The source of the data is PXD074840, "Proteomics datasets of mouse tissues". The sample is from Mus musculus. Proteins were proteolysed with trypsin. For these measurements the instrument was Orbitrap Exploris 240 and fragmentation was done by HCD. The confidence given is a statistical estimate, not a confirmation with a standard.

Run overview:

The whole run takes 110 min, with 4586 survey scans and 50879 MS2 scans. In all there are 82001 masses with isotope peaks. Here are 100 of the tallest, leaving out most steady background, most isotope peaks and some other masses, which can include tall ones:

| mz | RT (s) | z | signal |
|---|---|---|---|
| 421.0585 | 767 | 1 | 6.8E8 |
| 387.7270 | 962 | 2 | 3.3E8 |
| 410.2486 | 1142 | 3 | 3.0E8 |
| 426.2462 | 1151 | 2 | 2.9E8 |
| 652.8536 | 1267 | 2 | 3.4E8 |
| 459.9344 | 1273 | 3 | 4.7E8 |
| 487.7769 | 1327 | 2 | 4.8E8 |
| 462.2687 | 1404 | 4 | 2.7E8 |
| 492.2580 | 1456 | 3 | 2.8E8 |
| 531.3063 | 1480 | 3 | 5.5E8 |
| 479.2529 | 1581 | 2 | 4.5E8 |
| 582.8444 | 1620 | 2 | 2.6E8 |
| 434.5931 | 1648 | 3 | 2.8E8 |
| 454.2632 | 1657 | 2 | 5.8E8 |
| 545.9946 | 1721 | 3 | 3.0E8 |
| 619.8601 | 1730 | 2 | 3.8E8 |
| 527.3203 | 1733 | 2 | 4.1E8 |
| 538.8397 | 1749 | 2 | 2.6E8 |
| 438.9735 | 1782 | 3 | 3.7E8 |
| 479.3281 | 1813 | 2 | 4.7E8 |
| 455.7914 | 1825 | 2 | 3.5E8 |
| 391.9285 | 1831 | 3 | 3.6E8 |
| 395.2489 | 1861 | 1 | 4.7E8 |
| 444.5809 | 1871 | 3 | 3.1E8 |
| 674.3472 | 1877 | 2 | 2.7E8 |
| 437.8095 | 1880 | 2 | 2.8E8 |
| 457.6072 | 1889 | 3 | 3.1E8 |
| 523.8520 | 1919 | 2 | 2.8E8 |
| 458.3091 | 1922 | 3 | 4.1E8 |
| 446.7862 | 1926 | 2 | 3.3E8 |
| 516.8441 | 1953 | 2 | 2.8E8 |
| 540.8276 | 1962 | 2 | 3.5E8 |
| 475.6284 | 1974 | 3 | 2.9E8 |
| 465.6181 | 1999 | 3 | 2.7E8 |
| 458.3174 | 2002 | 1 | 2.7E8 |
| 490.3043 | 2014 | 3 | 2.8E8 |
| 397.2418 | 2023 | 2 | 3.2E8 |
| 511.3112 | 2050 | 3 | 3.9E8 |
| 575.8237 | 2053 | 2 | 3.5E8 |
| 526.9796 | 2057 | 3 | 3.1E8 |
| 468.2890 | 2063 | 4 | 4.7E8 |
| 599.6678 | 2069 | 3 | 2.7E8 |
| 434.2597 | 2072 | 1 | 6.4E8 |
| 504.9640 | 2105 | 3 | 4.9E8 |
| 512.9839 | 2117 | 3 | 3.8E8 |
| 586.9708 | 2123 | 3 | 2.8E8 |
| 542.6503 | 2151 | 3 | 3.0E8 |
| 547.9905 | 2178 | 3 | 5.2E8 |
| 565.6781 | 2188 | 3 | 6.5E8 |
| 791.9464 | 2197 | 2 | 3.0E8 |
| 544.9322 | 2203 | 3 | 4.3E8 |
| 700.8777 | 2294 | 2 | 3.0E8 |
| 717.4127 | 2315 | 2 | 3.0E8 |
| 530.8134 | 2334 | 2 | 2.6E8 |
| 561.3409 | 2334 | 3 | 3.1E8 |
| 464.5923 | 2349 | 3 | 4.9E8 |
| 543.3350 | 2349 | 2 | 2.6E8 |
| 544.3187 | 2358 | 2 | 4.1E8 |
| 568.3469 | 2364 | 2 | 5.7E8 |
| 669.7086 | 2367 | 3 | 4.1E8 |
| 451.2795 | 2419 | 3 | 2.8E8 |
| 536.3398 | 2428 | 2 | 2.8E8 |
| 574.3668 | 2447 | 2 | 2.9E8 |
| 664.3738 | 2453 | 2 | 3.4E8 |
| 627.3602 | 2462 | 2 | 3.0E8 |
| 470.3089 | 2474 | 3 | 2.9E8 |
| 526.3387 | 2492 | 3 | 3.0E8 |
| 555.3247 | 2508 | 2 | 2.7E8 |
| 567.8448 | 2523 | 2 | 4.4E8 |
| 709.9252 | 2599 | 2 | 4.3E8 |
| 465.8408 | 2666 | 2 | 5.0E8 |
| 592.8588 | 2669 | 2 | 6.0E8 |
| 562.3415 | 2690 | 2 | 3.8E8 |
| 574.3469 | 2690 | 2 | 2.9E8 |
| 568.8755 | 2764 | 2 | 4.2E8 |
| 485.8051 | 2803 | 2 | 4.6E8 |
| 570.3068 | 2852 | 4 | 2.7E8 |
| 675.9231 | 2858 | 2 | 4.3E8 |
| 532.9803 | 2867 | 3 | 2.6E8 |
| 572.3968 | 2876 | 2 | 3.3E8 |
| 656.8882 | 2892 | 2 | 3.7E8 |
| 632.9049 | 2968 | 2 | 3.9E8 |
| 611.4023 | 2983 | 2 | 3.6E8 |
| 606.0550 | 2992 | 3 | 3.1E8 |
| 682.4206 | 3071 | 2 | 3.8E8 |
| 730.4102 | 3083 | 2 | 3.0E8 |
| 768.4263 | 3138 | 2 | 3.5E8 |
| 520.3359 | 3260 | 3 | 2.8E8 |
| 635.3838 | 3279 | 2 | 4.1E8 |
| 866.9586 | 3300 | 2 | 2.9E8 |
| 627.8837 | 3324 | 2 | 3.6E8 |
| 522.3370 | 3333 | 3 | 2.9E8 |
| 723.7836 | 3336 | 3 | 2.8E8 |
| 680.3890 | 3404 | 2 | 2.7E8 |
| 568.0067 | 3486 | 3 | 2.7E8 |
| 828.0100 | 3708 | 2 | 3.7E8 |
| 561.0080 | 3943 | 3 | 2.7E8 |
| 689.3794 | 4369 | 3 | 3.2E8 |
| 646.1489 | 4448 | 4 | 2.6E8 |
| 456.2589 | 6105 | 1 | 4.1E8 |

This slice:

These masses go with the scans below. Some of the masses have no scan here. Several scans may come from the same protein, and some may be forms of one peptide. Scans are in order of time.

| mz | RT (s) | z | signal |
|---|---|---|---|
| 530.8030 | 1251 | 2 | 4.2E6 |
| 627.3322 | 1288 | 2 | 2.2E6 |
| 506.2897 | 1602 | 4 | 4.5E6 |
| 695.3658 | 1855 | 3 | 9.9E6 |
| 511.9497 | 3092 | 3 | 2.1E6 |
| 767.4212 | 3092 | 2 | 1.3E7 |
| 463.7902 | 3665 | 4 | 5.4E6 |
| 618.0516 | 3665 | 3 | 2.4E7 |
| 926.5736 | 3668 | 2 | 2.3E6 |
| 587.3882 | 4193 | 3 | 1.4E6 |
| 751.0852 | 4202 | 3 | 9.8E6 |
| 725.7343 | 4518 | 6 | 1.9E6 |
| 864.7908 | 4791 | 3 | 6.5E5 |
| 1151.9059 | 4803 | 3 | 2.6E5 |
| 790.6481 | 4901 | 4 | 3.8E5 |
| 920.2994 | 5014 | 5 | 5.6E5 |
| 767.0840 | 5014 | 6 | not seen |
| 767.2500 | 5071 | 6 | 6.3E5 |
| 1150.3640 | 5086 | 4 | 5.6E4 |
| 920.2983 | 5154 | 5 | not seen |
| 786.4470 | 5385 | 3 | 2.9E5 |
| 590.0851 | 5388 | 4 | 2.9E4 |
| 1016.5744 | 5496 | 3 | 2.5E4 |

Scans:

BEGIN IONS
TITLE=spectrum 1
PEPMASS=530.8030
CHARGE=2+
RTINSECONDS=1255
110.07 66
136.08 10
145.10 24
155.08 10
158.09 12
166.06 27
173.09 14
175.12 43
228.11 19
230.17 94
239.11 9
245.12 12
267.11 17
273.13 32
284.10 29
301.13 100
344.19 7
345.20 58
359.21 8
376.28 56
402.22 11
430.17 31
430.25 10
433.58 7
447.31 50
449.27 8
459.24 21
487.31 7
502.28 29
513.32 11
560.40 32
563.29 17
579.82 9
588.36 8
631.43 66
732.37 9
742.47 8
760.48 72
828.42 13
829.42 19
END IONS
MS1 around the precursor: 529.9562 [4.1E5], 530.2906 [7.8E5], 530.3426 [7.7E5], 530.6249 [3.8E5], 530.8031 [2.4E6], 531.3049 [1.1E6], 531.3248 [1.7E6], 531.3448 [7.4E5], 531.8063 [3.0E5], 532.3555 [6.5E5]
Annotated peaks: none made
Candidates, best first: no peptide assigned

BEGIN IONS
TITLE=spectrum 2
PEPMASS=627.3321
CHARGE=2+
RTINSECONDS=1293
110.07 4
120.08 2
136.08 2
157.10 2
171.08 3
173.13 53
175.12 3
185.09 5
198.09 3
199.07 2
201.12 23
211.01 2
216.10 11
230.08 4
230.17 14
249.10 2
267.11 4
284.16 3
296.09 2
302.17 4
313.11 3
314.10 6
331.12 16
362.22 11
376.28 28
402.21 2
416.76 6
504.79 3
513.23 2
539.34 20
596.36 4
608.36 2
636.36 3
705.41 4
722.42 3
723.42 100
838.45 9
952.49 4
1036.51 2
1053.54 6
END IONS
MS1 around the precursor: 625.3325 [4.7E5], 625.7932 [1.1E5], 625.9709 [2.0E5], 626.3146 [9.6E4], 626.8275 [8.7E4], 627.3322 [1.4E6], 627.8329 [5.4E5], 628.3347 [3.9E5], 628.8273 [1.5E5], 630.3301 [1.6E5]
Annotated peaks:
* 136.08 = Y immonium
* 157.10 = int PS-CO
* 173.13 = a2
* 185.09 = int PS
* 198.09 = int TN-H2O
* 201.12 = b2
* 216.10 = int TN
* 230.08 = int ND
* 230.17 = intact tag
* 284.16 = b3-H2O
* 302.17 = b3
* 313.11 = int TND-H2O
* 331.12 = int TND
* 362.22 = y4++
* 376.28 = y1
* 513.23 = b5-H2O
* 539.34 = y2
* 608.36 = y3-H2O
* 705.41 = y4-H2O
* 723.42 = y4
* 838.45 = y5
* 952.49 = y6
* 1036.51 = y7-NH3
* 1053.54 = y7
Candidates, best first: {"TVTNDPSYK[+229.1629]": "99%"}
Source protein: UDP-glucuronosyltransferase (Ugt2b34, Q8K154)

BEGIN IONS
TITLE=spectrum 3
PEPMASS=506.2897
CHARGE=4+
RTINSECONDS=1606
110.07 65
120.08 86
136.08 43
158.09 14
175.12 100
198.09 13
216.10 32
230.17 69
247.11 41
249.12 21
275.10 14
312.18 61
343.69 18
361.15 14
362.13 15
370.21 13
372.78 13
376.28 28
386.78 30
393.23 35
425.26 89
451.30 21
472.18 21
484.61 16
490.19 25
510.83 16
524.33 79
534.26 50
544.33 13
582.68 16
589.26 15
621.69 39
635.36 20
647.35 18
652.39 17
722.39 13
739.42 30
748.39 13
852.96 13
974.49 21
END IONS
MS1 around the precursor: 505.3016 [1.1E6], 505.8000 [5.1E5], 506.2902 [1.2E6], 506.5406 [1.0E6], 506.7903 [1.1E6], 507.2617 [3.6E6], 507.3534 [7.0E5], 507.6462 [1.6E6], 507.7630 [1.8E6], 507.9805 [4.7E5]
Annotated peaks:
* 120.08 = F immonium
* 158.09 = y1-NH3
* 175.12 = y1
* 230.17 = intact tag
* 249.12 = a2
* 534.26 = y5
* 544.33 = int EGK[+229.1629]
* 582.68 = y12+++
* 647.35 = y6
* 748.39 = y7
* 974.49 = y9
Candidates, best first: {"FEGK[+229.1629]K[+229.1629]PETLGSNTR": "90%"}
Source protein: UDP-glucuronosyltransferase (Ugt2b34, Q8K154)

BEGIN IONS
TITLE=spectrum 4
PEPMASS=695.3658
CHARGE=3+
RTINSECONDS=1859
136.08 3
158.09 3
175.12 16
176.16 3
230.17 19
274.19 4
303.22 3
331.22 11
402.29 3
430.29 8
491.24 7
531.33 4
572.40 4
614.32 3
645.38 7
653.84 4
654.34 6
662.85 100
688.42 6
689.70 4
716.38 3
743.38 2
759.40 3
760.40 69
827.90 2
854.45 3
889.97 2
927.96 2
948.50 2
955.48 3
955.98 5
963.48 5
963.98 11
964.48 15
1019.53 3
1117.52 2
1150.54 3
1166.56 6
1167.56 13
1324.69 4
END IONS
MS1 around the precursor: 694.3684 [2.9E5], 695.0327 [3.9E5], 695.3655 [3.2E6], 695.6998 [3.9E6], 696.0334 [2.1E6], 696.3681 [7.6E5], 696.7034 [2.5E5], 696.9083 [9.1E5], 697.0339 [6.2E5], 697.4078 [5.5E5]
Annotated peaks:
* 136.08 = Y immonium
* 158.09 = y1-NH3
* 175.12 = y1
* 230.17 = intact tag
* 303.22 = a1
* 331.22 = b1
* 402.29 = a2
* 430.29 = b2
* 491.24 = y4
* 531.33 = b3
* 614.32 = y8++
* 645.38 = b4
* 653.84 = y9-H2O++
* 654.34 = y9-NH3++
* 662.85 = y9++
* 689.70 = prec-NH3+++
* 743.38 = b5-NH3
* 760.40 = b5
* 827.90 = y12++
* 854.45 = b11++
* 889.97 = b12++
* 948.50 = int PSYK[+229.1629]EN
* 1324.69 = y9
Candidates, best first: {"[+229.1629]-TVTNDPSYK[+229.1629]ENAMR": "99%"}
Source protein: UDP-glucuronosyltransferase (Ugt2b34, Q8K154)

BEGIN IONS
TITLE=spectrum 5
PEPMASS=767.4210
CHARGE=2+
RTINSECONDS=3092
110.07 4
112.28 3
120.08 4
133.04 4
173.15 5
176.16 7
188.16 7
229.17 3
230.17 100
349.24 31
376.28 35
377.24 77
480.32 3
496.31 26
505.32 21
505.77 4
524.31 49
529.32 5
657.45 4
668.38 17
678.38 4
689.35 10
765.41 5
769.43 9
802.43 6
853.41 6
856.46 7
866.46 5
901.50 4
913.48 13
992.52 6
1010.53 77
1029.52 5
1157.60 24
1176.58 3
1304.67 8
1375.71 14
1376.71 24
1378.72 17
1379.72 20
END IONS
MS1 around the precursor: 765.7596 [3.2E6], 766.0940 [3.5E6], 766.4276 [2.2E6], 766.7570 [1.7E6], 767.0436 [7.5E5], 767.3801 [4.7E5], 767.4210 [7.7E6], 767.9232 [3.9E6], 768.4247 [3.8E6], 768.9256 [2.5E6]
Annotated peaks:
* 120.08 = F immonium
* 230.17 = intact tag
* 349.24 = a1
* 376.28 = y1
* 377.24 = b1
* 496.31 = a2
* 505.32 = y2
* 505.77 = y7++
* 524.31 = b2
* 668.38 = y3
* 678.38 = b4
* 765.41 = b5
* 769.43 = y4
* 856.46 = y5
* 866.46 = b6
* 913.48 = y6
* 992.52 = y7-H2O
* 1010.53 = y7
* 1029.52 = b7
* 1157.60 = y8
Candidates, best first: {"[+229.1629]-FFPGSTYEK[+229.1629]": "99%"}
Source protein: UDP-glucuronosyltransferase (Ugt2b34, Q8K154)

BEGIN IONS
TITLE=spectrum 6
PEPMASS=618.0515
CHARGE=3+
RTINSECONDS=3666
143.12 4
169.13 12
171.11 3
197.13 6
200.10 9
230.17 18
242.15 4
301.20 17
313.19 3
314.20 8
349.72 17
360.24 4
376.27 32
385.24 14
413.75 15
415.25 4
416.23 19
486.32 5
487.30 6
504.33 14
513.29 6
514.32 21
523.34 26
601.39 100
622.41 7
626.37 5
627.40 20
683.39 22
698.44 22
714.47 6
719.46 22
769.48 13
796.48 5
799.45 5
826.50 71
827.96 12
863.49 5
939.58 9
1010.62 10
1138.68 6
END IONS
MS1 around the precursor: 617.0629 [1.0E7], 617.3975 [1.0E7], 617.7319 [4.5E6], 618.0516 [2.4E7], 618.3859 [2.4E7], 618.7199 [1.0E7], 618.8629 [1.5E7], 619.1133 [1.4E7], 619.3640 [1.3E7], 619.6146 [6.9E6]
Annotated peaks:
* 143.12 = int GL-CO
* 171.11 = int GL
* 200.10 = int AQ
* 230.17 = intact tag
* 242.15 = int QI
* 301.20 = y3++
* 313.19 = int LAQ
* 376.27 = y1
* 415.25 = b2
* 486.32 = a3
* 487.30 = y2-NH3
* 504.33 = y2
* 514.32 = b3
* 601.39 = y3
* 627.40 = b4
* 698.44 = b5
* 714.47 = y4
* 769.48 = b6
* 826.50 = b7
* 939.58 = b8
* 1010.62 = b9
* 1138.68 = b10
Candidates, best first: {"[+229.1629]-ANVIAAGLAQIPQK[+229.1629]": "99%"}
Source protein: UDP-glucuronosyltransferase (Ugt2b34, Q8K154)
Likely also present: [+229.1629]-ADPLGLEAEK[+229.1629]DGVPVFK[+229.1629], 4+, precursor 618.86. Ions: b2 416.23, b3 513.29, y2 523.34, y3 622.41, b4 626.37, b5 683.39, y4 719.46, b6 796.48

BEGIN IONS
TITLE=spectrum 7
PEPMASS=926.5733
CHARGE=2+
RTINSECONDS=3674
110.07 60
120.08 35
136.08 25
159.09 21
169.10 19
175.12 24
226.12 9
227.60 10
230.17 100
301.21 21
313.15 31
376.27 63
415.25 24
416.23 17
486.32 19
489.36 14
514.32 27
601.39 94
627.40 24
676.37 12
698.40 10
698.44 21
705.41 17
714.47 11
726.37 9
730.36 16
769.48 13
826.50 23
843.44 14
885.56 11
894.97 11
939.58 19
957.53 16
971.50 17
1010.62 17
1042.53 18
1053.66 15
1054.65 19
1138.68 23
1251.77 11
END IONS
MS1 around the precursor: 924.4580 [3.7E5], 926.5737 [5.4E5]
The same neutral mass as scan 6, at another charge and at about the same time. Shared peaks include that scan's b6, b7, b8, b9, b10, y1, y3 and y4.
Annotated peaks:
* 226.12 = int PQ
* 230.17 = intact tag
* 301.21 = b1
* 376.27 = y1
* 415.25 = b2
* 486.32 = a3
* 514.32 = b3
* 601.39 = y3
* 627.40 = b4
* 698.44 = b5
* 714.47 = y4
* 769.48 = b6
* 826.50 = b7
* 939.58 = b8
* 1010.62 = b9
* 1138.68 = b10
* 1251.77 = b11
Candidates, best first: {"[+229.1629]-ANVIAAGLAQIPQK[+229.1629]": "99%"}
Source protein: UDP-glucuronosyltransferase (Ugt2b34, Q8K154)

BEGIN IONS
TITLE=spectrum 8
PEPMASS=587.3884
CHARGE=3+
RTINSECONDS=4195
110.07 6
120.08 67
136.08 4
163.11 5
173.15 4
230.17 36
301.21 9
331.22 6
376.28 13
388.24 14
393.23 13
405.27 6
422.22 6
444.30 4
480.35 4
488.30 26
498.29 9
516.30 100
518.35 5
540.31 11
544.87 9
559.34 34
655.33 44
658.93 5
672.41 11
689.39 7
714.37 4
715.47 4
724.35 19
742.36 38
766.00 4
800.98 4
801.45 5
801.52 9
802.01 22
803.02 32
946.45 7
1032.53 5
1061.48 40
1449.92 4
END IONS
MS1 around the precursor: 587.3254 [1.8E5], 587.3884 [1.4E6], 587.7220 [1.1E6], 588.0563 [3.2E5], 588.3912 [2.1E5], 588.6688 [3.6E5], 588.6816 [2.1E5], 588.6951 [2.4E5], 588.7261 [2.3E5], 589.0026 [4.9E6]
Annotated peaks:
* 230.17 = intact tag
* 331.22 = b1
* 376.28 = y1
* 444.30 = b2
* 480.35 = y4++
* 544.87 = y5++
* 658.93 = y7++
* 672.41 = b4
* 715.47 = y8++
* 801.45 = b5
Candidates, best first: {"[+229.1629]-TILDELLK[+229.1629]K[+229.1629]": "90%"}
Source protein: UDP-glucuronosyltransferase (Ugt2b34, Q8K154)

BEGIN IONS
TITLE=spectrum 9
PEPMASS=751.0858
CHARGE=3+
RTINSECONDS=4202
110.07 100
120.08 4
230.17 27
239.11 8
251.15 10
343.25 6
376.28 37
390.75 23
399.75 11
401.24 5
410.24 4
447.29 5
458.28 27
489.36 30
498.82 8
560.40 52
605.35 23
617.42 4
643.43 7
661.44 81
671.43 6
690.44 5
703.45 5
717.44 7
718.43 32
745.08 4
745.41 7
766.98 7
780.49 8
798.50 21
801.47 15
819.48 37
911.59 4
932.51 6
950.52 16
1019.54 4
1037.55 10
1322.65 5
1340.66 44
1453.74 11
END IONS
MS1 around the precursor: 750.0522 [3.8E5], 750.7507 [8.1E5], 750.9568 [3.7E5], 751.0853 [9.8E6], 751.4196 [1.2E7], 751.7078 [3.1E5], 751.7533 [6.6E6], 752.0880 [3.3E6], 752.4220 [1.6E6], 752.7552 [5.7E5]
Annotated peaks:
* 110.07 = H immonium
* 120.08 = F immonium
* 230.17 = intact tag
* 239.11 = int HT
* 251.15 = int LH
* 343.25 = b1
* 376.28 = y1
* 390.75 = y5-H2O++
* 399.75 = y5++
* 447.29 = y6-H2O++
* 458.28 = b2
* 489.36 = y2
* 560.40 = y3
* 605.35 = b3
* 643.43 = y4-H2O
* 661.44 = y4
* 690.44 = a4
* 718.43 = b4
* 745.08 = prec-H2O+++
* 745.41 = prec-NH3+++
* 780.49 = y5-H2O
* 798.50 = y5
* 801.47 = b5-H2O
* 819.48 = b5
* 911.59 = y6
* 932.51 = b6-H2O
* 950.52 = b6
* 1019.54 = b7-H2O
* 1037.55 = b7
* 1322.65 = b10-H2O
* 1340.66 = b10
* 1453.74 = b11
Candidates, best first: {"[+229.1629]-LDFLTMSSTDLHTALK[+229.1629]": "99%"}
Source protein: UDP-glucuronosyltransferase (Ugt2b34, Q8K154)

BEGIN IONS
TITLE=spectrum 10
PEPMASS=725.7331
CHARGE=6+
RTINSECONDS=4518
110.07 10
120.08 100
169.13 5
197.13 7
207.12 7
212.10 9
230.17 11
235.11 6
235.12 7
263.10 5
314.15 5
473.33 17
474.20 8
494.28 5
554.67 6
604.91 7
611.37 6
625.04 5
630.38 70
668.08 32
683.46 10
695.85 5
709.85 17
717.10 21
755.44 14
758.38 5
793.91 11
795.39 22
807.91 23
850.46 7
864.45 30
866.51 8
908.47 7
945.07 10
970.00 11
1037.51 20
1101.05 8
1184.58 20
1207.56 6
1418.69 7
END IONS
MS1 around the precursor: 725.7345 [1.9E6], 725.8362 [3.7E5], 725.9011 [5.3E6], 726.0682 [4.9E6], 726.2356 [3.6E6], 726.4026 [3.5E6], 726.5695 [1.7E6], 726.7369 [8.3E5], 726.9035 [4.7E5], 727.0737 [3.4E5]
Annotated peaks:
* 110.07 = H immonium
* 120.08 = F immonium
* 169.13 = int PV-CO
* 197.13 = int PV
* 207.12 = int PH-CO
* 212.10 = int PN
* 230.17 = intact tag
* 235.11 = int FD-CO
* 235.12 = int PH
* 263.10 = int FD
* 473.33 = y2
* 474.20 = int PNFD
* 494.28 = b2
* 554.67 = y10+++
* 604.91 = y7++
* 611.37 = y12+++
* 630.38 = y13+++
* 668.08 = y14+++
* 683.46 = y4
* 709.85 = b9++
* 717.10 = y15+++
* 755.44 = y16+++
* 758.38 = b10++
* 795.39 = b4
* 807.91 = b11++
* 864.45 = b12++
* 908.47 = b5
* 945.07 = y13++
* 970.00 = b14++
* 1037.51 = b6
* 1101.05 = b16++
* 1184.58 = b7
* 1418.69 = b9
Candidates, best first: {"[+229.1629]-TYWDLEFPHPVLPNFDFIGGLHC[+57.0215]RPAK[+229.1629]PLPK[+229.1629]": "99%"}
Source protein: UDP-glucuronosyltransferase (Ugt2b34, Q8K154)

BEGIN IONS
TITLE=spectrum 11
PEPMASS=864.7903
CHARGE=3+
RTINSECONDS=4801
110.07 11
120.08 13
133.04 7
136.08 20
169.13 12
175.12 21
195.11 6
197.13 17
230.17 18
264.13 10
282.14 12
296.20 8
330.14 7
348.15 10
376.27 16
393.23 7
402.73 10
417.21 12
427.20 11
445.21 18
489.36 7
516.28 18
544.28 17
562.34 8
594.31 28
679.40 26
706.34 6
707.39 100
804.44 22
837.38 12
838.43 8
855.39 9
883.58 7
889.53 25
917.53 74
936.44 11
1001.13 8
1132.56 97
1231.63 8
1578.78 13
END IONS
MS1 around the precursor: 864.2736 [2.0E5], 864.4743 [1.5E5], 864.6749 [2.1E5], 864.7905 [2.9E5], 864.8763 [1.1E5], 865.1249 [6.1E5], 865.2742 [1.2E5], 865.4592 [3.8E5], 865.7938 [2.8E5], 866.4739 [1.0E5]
Annotated peaks:
* 136.08 = Y immonium
* 169.13 = int VP-CO
* 175.12 = y1
* 195.11 = int PP
* 197.13 = int VP
* 230.17 = intact tag
* 264.13 = int PPS-H2O
* 282.14 = int PPS
* 296.20 = int VPV
* 330.14 = int PSY-H2O
* 348.15 = int PSY
* 393.23 = b1
* 417.21 = int VVMS
* 445.21 = int PPSY
* 544.28 = int PPSYV
* 594.31 = b4
* 679.40 = a5
* 706.34 = y6
* 707.39 = b5
* 804.44 = b6
* 837.38 = y7
* 889.53 = a7
* 917.53 = b7
* 936.44 = y8
* 1132.56 = y10
* 1231.63 = y11
* 1578.78 = y14
Candidates, best first: {"[+229.1629]-YSGGLPLPPSYVPVVMSELSDR": "99%"}
Source protein: UDP-glucuronosyltransferase (Ugt2b34, Q8K154)

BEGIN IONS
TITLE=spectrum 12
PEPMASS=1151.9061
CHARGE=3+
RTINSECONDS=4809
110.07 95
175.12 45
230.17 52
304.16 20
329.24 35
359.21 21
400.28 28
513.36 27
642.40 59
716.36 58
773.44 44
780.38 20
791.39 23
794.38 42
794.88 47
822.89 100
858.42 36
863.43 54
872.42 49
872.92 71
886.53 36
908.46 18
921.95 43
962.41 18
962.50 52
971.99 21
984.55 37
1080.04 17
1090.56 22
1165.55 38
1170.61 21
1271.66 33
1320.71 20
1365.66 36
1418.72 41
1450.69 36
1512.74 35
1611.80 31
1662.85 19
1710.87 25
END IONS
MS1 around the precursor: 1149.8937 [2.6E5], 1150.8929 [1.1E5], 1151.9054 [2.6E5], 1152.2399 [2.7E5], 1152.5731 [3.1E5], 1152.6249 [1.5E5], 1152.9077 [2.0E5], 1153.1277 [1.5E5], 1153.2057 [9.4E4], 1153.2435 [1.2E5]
Annotated peaks:
* 110.07 = H immonium
* 175.12 = y1
* 230.17 = intact tag
* 304.16 = y2
* 359.21 = b1
* 716.36 = b4
* 791.39 = y7
* 794.38 = b12++
* 794.88 = b12++ 13C
* 822.89 = b13++
* 863.43 = b5
* 872.42 = b14++
* 872.92 = b14++ 13C
* 921.95 = b15++
* 962.50 = b6
* 1080.04 = b18-NH3++
* 1090.56 = b7
* 1165.55 = y11
* 1365.66 = y13
* 1450.69 = b11
* 1512.74 = y14
* 1611.80 = y15
* 1710.87 = y16
Candidates, best first: {"[+229.1629]-EIEDFVQSSGEHGVVVFSLGSMVGSITEER": "99%"}
Source protein: UDP-glucuronosyltransferase (Ugt2b34, Q8K154)

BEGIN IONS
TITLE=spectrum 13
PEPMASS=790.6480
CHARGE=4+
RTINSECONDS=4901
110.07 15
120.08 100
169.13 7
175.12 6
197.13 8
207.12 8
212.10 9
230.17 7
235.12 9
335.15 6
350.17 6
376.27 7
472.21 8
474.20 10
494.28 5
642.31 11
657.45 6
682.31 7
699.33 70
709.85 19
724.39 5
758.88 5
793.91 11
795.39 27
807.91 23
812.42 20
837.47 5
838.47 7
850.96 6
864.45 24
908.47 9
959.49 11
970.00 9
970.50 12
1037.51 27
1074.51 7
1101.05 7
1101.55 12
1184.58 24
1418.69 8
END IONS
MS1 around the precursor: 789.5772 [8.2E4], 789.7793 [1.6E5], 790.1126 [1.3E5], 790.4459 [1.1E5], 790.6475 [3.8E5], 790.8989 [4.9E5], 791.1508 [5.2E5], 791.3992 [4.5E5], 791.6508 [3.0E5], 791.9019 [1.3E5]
Against scan 10, this peptide measures about 1189.79 Da lighter. Shared peaks include that scan's b6, b7, b9, b9++, b11++, b12++, b14++ and b16++. Shifted by that mass, divided by the ion's charge: scan 10's y13++ to 350.17 (y6++ here).
Annotated peaks:
* 110.07 = H immonium
* 120.08 = F immonium
* 169.13 = int PV-CO
* 175.12 = y1
* 197.13 = int PV
* 207.12 = int PH-CO
* 212.10 = int PN
* 230.17 = intact tag
* 235.12 = int PH
* 335.15 = y2
* 350.17 = y6++
* 472.21 = y3
* 474.20 = int PNFD
* 494.28 = b2
* 642.31 = y5
* 682.31 = y6-NH3
* 699.33 = y6
* 709.85 = b9++
* 795.39 = b4
* 807.91 = b11++
* 812.42 = y7
* 864.45 = b12++
* 908.47 = b5
* 959.49 = y8
* 970.00 = b14++
* 970.50 = b14++ 13C
* 1037.51 = b6
* 1074.51 = y9
* 1101.05 = b16++
* 1101.55 = b16++ 13C
* 1184.58 = b7
* 1418.69 = b9
Candidates, best first: {"[+229.1629]-TYWDLEFPHPVLPNFDFIGGLHC[+57.0215]R": "99%"}
Source protein: UDP-glucuronosyltransferase (Ugt2b34, Q8K154)

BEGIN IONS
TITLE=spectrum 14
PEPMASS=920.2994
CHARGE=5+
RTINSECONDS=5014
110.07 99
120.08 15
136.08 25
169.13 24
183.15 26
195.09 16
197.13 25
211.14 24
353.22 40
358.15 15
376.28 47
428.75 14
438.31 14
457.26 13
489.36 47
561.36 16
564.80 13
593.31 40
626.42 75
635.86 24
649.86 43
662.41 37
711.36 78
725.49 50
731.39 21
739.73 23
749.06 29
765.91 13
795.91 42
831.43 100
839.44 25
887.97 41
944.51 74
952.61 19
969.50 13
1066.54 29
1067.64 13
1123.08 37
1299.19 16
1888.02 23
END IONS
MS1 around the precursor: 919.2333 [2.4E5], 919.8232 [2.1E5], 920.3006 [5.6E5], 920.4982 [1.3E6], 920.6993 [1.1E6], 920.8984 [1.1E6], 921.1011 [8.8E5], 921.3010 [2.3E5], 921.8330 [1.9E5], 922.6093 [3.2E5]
Annotated peaks:
* 110.07 = H immonium
* 120.08 = F immonium
* 136.08 = Y immonium
* 169.13 = int PV-CO
* 183.15 = int IP-CO
* 195.09 = int HG
* 197.13 = int PV
* 211.14 = int IP
* 353.22 = int PVVG
* 358.15 = int YHG
* 376.28 = y1
* 428.75 = b6++
* 457.26 = b7++
* 489.36 = y2
* 561.36 = b3
* 564.80 = b9++
* 593.31 = b10++
* 626.42 = y3
* 649.86 = b11++
* 662.41 = b4
* 711.36 = b18+++
* 725.49 = y4
* 731.39 = b12++
* 749.06 = b19+++
* 765.91 = y11++
* 795.91 = b13++
* 831.43 = b14++
* 839.44 = y12++
* 887.97 = b15++
* 944.51 = y14++
* 952.61 = y6
* 969.50 = b16++
* 1066.54 = b18++
* 1067.64 = y7
* 1123.08 = b19++
* 1299.19 = b23++
* 1888.02 = y14
Candidates, best first: {"[+229.1629]-AFITHGGTNGIYEAIYHGIPVVGIPLFGDQYDNIVHLK[+229.1629]": "99%"}
Source protein: UDP-glucuronosyltransferase (Ugt2b34, Q8K154)

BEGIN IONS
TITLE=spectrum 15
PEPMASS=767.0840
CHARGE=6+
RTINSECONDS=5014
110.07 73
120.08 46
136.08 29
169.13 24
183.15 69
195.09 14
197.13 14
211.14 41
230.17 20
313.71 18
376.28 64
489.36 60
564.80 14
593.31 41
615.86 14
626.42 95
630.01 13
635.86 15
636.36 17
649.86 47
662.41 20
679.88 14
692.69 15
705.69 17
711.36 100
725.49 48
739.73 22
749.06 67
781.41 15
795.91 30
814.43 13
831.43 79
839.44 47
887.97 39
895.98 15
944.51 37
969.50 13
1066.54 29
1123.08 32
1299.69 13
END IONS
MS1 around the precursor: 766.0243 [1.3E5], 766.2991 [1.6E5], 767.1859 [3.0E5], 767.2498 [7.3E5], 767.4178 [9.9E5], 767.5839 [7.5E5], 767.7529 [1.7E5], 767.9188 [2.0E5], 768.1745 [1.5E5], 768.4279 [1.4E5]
Same neutral mass as scan 14, in a different charge state and at about the same time. The peaks in common include scan 14's b19++, b19+++, y1, y2, y3, y4, y12++ and y14++.
Annotated peaks:
* 110.07 = H immonium
* 120.08 = F immonium
* 136.08 = Y immonium
* 169.13 = int PV-CO
* 183.15 = int IP-CO
* 195.09 = int HG
* 197.13 = int PV
* 211.14 = int IP
* 230.17 = intact tag
* 313.71 = y3++
* 376.28 = y1
* 489.36 = y2
* 564.80 = b9++
* 593.31 = b10++
* 615.86 = y8++
* 626.42 = y3
* 630.01 = y14+++
* 649.86 = b11++
* 662.41 = b4
* 679.88 = y9++
* 711.36 = b18+++
* 725.49 = y4
* 749.06 = b19+++
* 781.41 = b20+++
* 795.91 = b13++
* 814.43 = b21+++
* 831.43 = b14++
* 839.44 = y12++
* 887.97 = b15++
* 895.98 = y13++
* 944.51 = y14++
* 969.50 = b16++
* 1066.54 = b18++
* 1123.08 = b19++
Candidates, best first: {"[+229.1629]-AFITHGGTNGIYEAIYHGIPVVGIPLFGDQYDNIVHLK[+229.1629]": "99%"}
Source protein: UDP-glucuronosyltransferase (Ugt2b34, Q8K154)

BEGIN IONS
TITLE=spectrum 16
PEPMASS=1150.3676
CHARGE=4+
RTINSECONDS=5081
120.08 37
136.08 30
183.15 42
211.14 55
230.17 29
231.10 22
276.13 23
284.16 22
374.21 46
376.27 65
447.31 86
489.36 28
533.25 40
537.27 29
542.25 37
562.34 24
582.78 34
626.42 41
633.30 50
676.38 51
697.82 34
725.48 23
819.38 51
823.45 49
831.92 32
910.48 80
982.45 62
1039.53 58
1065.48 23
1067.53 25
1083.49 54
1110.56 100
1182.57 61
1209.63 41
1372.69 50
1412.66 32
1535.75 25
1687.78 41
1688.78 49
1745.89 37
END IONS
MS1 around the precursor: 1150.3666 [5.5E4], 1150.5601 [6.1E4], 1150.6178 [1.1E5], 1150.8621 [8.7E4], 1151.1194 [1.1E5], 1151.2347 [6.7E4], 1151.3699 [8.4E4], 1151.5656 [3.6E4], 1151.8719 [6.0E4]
Annotated peaks:
* 120.08 = F immonium
* 136.08 = Y immonium
* 183.15 = int LP-CO
* 211.14 = int LP
* 230.17 = intact tag
* 231.10 = int TE
* 276.13 = int FQ
* 374.21 = int PLY
* 376.27 = y1
* 447.31 = y2
* 537.27 = int PLYY
* 562.34 = y3
* 676.38 = y4
* 823.45 = y5
* 910.48 = y6
* 1039.53 = y7
* 1110.56 = y8
* 1209.63 = y9
* 1372.69 = y10
* 1535.75 = y11
* 1745.89 = y13
Candidates, best first: {"[+229.1629]-LLPLELEK[+229.1629]TAC[+57.0215]QEYTVTEFQPLYYVAESFNDAK[+229.1629] selected as M+1": "90%"}

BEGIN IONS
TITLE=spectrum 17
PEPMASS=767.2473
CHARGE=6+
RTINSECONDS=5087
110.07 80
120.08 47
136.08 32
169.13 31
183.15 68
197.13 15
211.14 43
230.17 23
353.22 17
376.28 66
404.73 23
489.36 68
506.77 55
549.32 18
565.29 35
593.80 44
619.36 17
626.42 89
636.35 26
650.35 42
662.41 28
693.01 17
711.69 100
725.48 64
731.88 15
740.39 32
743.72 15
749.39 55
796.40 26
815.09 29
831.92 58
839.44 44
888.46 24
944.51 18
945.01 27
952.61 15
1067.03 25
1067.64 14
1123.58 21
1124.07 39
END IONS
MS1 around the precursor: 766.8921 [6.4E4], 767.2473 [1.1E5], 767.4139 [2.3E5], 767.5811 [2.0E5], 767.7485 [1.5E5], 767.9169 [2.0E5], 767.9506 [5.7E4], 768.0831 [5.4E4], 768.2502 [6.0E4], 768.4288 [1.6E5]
Against scan 14, this peptide measures about 0.98 Da heavier. Shared peaks include that scan's y1, y2, y3, y4, y6, y7, y12++ and y14++. Shifted by that mass, divided by the ion's charge: that scan's b9++ to 565.29, b10++ to 593.80, b11++ to 650.35, b12++ to 731.88, b13++ to 796.40.
Annotated peaks:
* 110.07 = H immonium
* 120.08 = F immonium
* 136.08 = Y immonium
* 169.13 = int PV-CO
* 183.15 = int IP-CO
* 197.13 = int PV
* 211.14 = int IP
* 230.17 = intact tag
* 353.22 = int PVVG
* 376.28 = y1
* 489.36 = y2
* 565.29 = b9++
* 593.80 = b10++
* 626.42 = y3
* 650.35 = b11++
* 662.41 = b4
* 711.69 = b18+++
* 725.48 = y4
* 731.88 = b12++
* 749.39 = b19+++
* 796.40 = b13++
* 831.92 = b14++
* 839.44 = y12++
* 888.46 = b15++
* 944.51 = y14++
* 945.01 = y14++ 13C
* 952.61 = y6
* 1067.03 = b18++
* 1067.64 = y7
* 1123.58 = b19++
* 1124.07 = b19++ 13C
Candidates, best first: {"[+229.1629]-AFITHGGTN[+0.9840]GIYEAIYHGIPVVGIPLFGDQYDNIVHLK[+229.1629]": "85%"}
Source protein: UDP-glucuronosyltransferase (Ugt2b34, Q8K154)

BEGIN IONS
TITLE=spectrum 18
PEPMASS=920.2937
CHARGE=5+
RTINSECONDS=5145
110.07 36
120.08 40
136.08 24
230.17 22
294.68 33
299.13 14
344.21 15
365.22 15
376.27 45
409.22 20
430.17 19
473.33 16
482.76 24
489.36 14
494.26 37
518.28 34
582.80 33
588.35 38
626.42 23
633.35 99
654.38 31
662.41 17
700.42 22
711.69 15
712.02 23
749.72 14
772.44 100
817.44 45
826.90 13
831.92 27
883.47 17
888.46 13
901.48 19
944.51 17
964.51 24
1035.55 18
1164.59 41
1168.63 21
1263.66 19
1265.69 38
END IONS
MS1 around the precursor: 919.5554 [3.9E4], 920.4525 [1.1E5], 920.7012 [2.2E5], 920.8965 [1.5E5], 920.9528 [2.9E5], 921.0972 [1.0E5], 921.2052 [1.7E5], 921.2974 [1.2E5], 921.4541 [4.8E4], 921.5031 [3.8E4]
Same neutral mass as scan 15, at another charge, but 2 min later. Recurring here: that scan's b4, y1, y2, y3 and y14++.
Annotated peaks:
* 110.07 = H immonium
* 120.08 = F immonium
* 136.08 = Y immonium
* 230.17 = intact tag
* 376.27 = y1
* 489.36 = y2
* 626.42 = y3
* 662.41 = b4
* 944.51 = y14++
* 1168.63 = y19-NH3++
Candidates, best first: {"[+229.1629]-AFITHGGTNGIYEAIYHGIPVVGIPLFGDQYDNIVHLK[+229.1629]": "60%"}
Source protein: UDP-glucuronosyltransferase (Ugt2b34, Q8K154), if the peptide is right
Likely also present: [+229.1629]-NPVNYFAEVEQMAFDPSNMPPGIEPSPDK[+229.1629], 4+, precursor 920.45. Ions: y3 588.35, b4 654.38, y5 772.44, b5 817.44, y6 901.48, b6 964.51, b7 1035.55, b8 1164.59, b9 1263.66, y10 1265.69

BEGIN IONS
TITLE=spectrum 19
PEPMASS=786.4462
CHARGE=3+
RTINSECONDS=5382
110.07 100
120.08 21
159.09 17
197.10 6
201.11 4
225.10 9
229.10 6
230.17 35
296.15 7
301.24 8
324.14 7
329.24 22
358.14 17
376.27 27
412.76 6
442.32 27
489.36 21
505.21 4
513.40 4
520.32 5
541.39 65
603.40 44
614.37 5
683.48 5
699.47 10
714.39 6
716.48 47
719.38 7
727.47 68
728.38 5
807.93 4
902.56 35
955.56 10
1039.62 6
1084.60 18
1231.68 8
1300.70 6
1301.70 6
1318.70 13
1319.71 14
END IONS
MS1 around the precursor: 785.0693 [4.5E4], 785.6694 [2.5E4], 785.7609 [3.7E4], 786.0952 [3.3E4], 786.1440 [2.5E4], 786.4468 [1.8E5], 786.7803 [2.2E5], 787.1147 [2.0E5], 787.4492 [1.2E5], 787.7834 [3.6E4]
Annotated peaks:
* 110.07 = H immonium
* 120.08 = F immonium
* 159.09 = W immonium
* 197.10 = int SH-CO
* 201.11 = int PM-CO
* 225.10 = int SH
* 229.10 = int PM
* 230.17 = intact tag
* 296.15 = int HW-CO
* 301.24 = a1
* 324.14 = int HW
* 329.24 = b1
* 358.14 = int PME
* 376.27 = y1
* 442.32 = b2
* 489.36 = y2
* 505.21 = int PMEF
* 513.40 = a3
* 520.32 = y6++
* 541.39 = b3
* 603.40 = y3
* 699.47 = a4
* 716.48 = y4
* 719.38 = b10-H2O++
* 727.47 = b4
* 728.38 = b10++
* 902.56 = y5
* 955.56 = b6
* 1039.62 = y6
* 1084.60 = b7
* 1231.68 = b8
* 1300.70 = b9-H2O
* 1301.70 = b9-H2O 13C
* 1318.70 = b9
* 1319.71 = b9 13C
Candidates, best first: {"[+229.1629]-VLVWPMEFSHWLNLK[+229.1629]": "99%"}
Source protein: UDP-glucuronosyltransferase (Ugt2b34, Q8K154)

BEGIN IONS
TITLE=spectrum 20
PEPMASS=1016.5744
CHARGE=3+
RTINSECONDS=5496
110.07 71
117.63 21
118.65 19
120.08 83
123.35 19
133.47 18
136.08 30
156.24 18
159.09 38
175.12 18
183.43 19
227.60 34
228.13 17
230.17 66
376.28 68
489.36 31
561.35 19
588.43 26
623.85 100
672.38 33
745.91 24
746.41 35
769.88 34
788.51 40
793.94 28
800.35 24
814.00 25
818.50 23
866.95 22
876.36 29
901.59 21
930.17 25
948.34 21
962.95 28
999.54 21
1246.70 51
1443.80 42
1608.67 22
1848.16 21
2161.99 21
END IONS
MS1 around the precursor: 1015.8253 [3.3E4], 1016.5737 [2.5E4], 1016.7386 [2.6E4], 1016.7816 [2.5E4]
Annotated peaks:
* 120.08 = F immonium
* 230.17 = intact tag
* 376.28 = y1
* 489.36 = y2
* 588.43 = y3
* 623.85 = b9++
* 672.38 = b10++
* 745.91 = b11++
* 746.41 = b11++ 13C
* 788.51 = y5
* 793.94 = b12-NH3++
* 901.59 = y6
* 1246.70 = b9
* 1443.80 = y11
Candidates, best first: {"[+229.1629]-SRFDVILADPFIPC[+57.0215]GDLLAEVLK[+229.1629] selected as M+1": "90%"}
Source protein: UDP-glucuronosyltransferase (Ugt2b34, Q8K154)

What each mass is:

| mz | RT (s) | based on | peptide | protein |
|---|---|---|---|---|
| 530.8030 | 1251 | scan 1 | unknown | - |
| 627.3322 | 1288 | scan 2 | TVTNDPSYK[+229.1629] | Ugt2b34 |
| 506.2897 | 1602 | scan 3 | FEGK[+229.1629]K[+229.1629]PETLGSNTR | Ugt2b34 |
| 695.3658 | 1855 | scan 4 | [+229.1629]-TVTNDPSYK[+229.1629]ENAMR | Ugt2b34 |
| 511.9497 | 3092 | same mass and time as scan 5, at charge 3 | [+229.1629]-FFPGSTYEK[+229.1629] | Ugt2b34 |
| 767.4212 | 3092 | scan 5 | [+229.1629]-FFPGSTYEK[+229.1629] | Ugt2b34 |
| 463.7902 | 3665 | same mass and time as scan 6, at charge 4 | [+229.1629]-ANVIAAGLAQIPQK[+229.1629] | Ugt2b34 |
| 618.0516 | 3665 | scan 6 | [+229.1629]-ANVIAAGLAQIPQK[+229.1629] | Ugt2b34 |
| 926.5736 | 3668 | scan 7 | [+229.1629]-ANVIAAGLAQIPQK[+229.1629] | Ugt2b34 |
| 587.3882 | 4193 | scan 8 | [+229.1629]-TILDELLK[+229.1629]K[+229.1629] | Ugt2b34 |
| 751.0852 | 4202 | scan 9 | [+229.1629]-LDFLTMSSTDLHTALK[+229.1629] | Ugt2b34 |
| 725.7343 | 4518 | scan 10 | [+229.1629]-TYWDLEFPHPVLPNFDFIGGLHC[+57.0215]RPAK[+229.1629]PLPK[+229.1629] | Ugt2b34 |
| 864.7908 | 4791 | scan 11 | [+229.1629]-YSGGLPLPPSYVPVVMSELSDR | Ugt2b34 |
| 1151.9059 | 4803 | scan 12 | [+229.1629]-EIEDFVQSSGEHGVVVFSLGSMVGSITEER | Ugt2b34 |
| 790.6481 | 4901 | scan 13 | [+229.1629]-TYWDLEFPHPVLPNFDFIGGLHC[+57.0215]R | Ugt2b34 |
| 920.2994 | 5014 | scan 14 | [+229.1629]-AFITHGGTNGIYEAIYHGIPVVGIPLFGDQYDNIVHLK[+229.1629] | Ugt2b34 |
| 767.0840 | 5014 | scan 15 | [+229.1629]-AFITHGGTNGIYEAIYHGIPVVGIPLFGDQYDNIVHLK[+229.1629] | Ugt2b34 |
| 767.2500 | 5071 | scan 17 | [+229.1629]-AFITHGGTN[+0.9840]GIYEAIYHGIPVVGIPLFGDQYDNIVHLK[+229.1629] | Ugt2b34 |
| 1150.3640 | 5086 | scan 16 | [+229.1629]-LLPLELEK[+229.1629]TAC[+57.0215]QEYTVTEFQPLYYVAESFNDAK[+229.1629] selected as M+1 | - |
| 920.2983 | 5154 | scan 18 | [+229.1629]-AFITHGGTNGIYEAIYHGIPVVGIPLFGDQYDNIVHLK[+229.1629] (uncertain) | Ugt2b34, if the peptide is right |
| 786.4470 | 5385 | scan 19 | [+229.1629]-VLVWPMEFSHWLNLK[+229.1629] | Ugt2b34 |
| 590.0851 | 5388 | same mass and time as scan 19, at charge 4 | [+229.1629]-VLVWPMEFSHWLNLK[+229.1629] | Ugt2b34 |
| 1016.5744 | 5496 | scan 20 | [+229.1629]-SRFDVILADPFIPC[+57.0215]GDLLAEVLK[+229.1629] selected as M+1 | Ugt2b34 |

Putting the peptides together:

- Scans 2, 3, 4, 5, 6, 7, 8, 9, 10, 11, 12, 13, 14, 15, 17, 19 and 20: 14 peptides of UDP-glucuronosyltransferase (Ugt2b34, Q8K154). These scans cover residues 28-51, 146-168, 177-207, 263-337, 342-355, 373-410 and 418-447 of its 532 residues. Scan 18 may belong here too.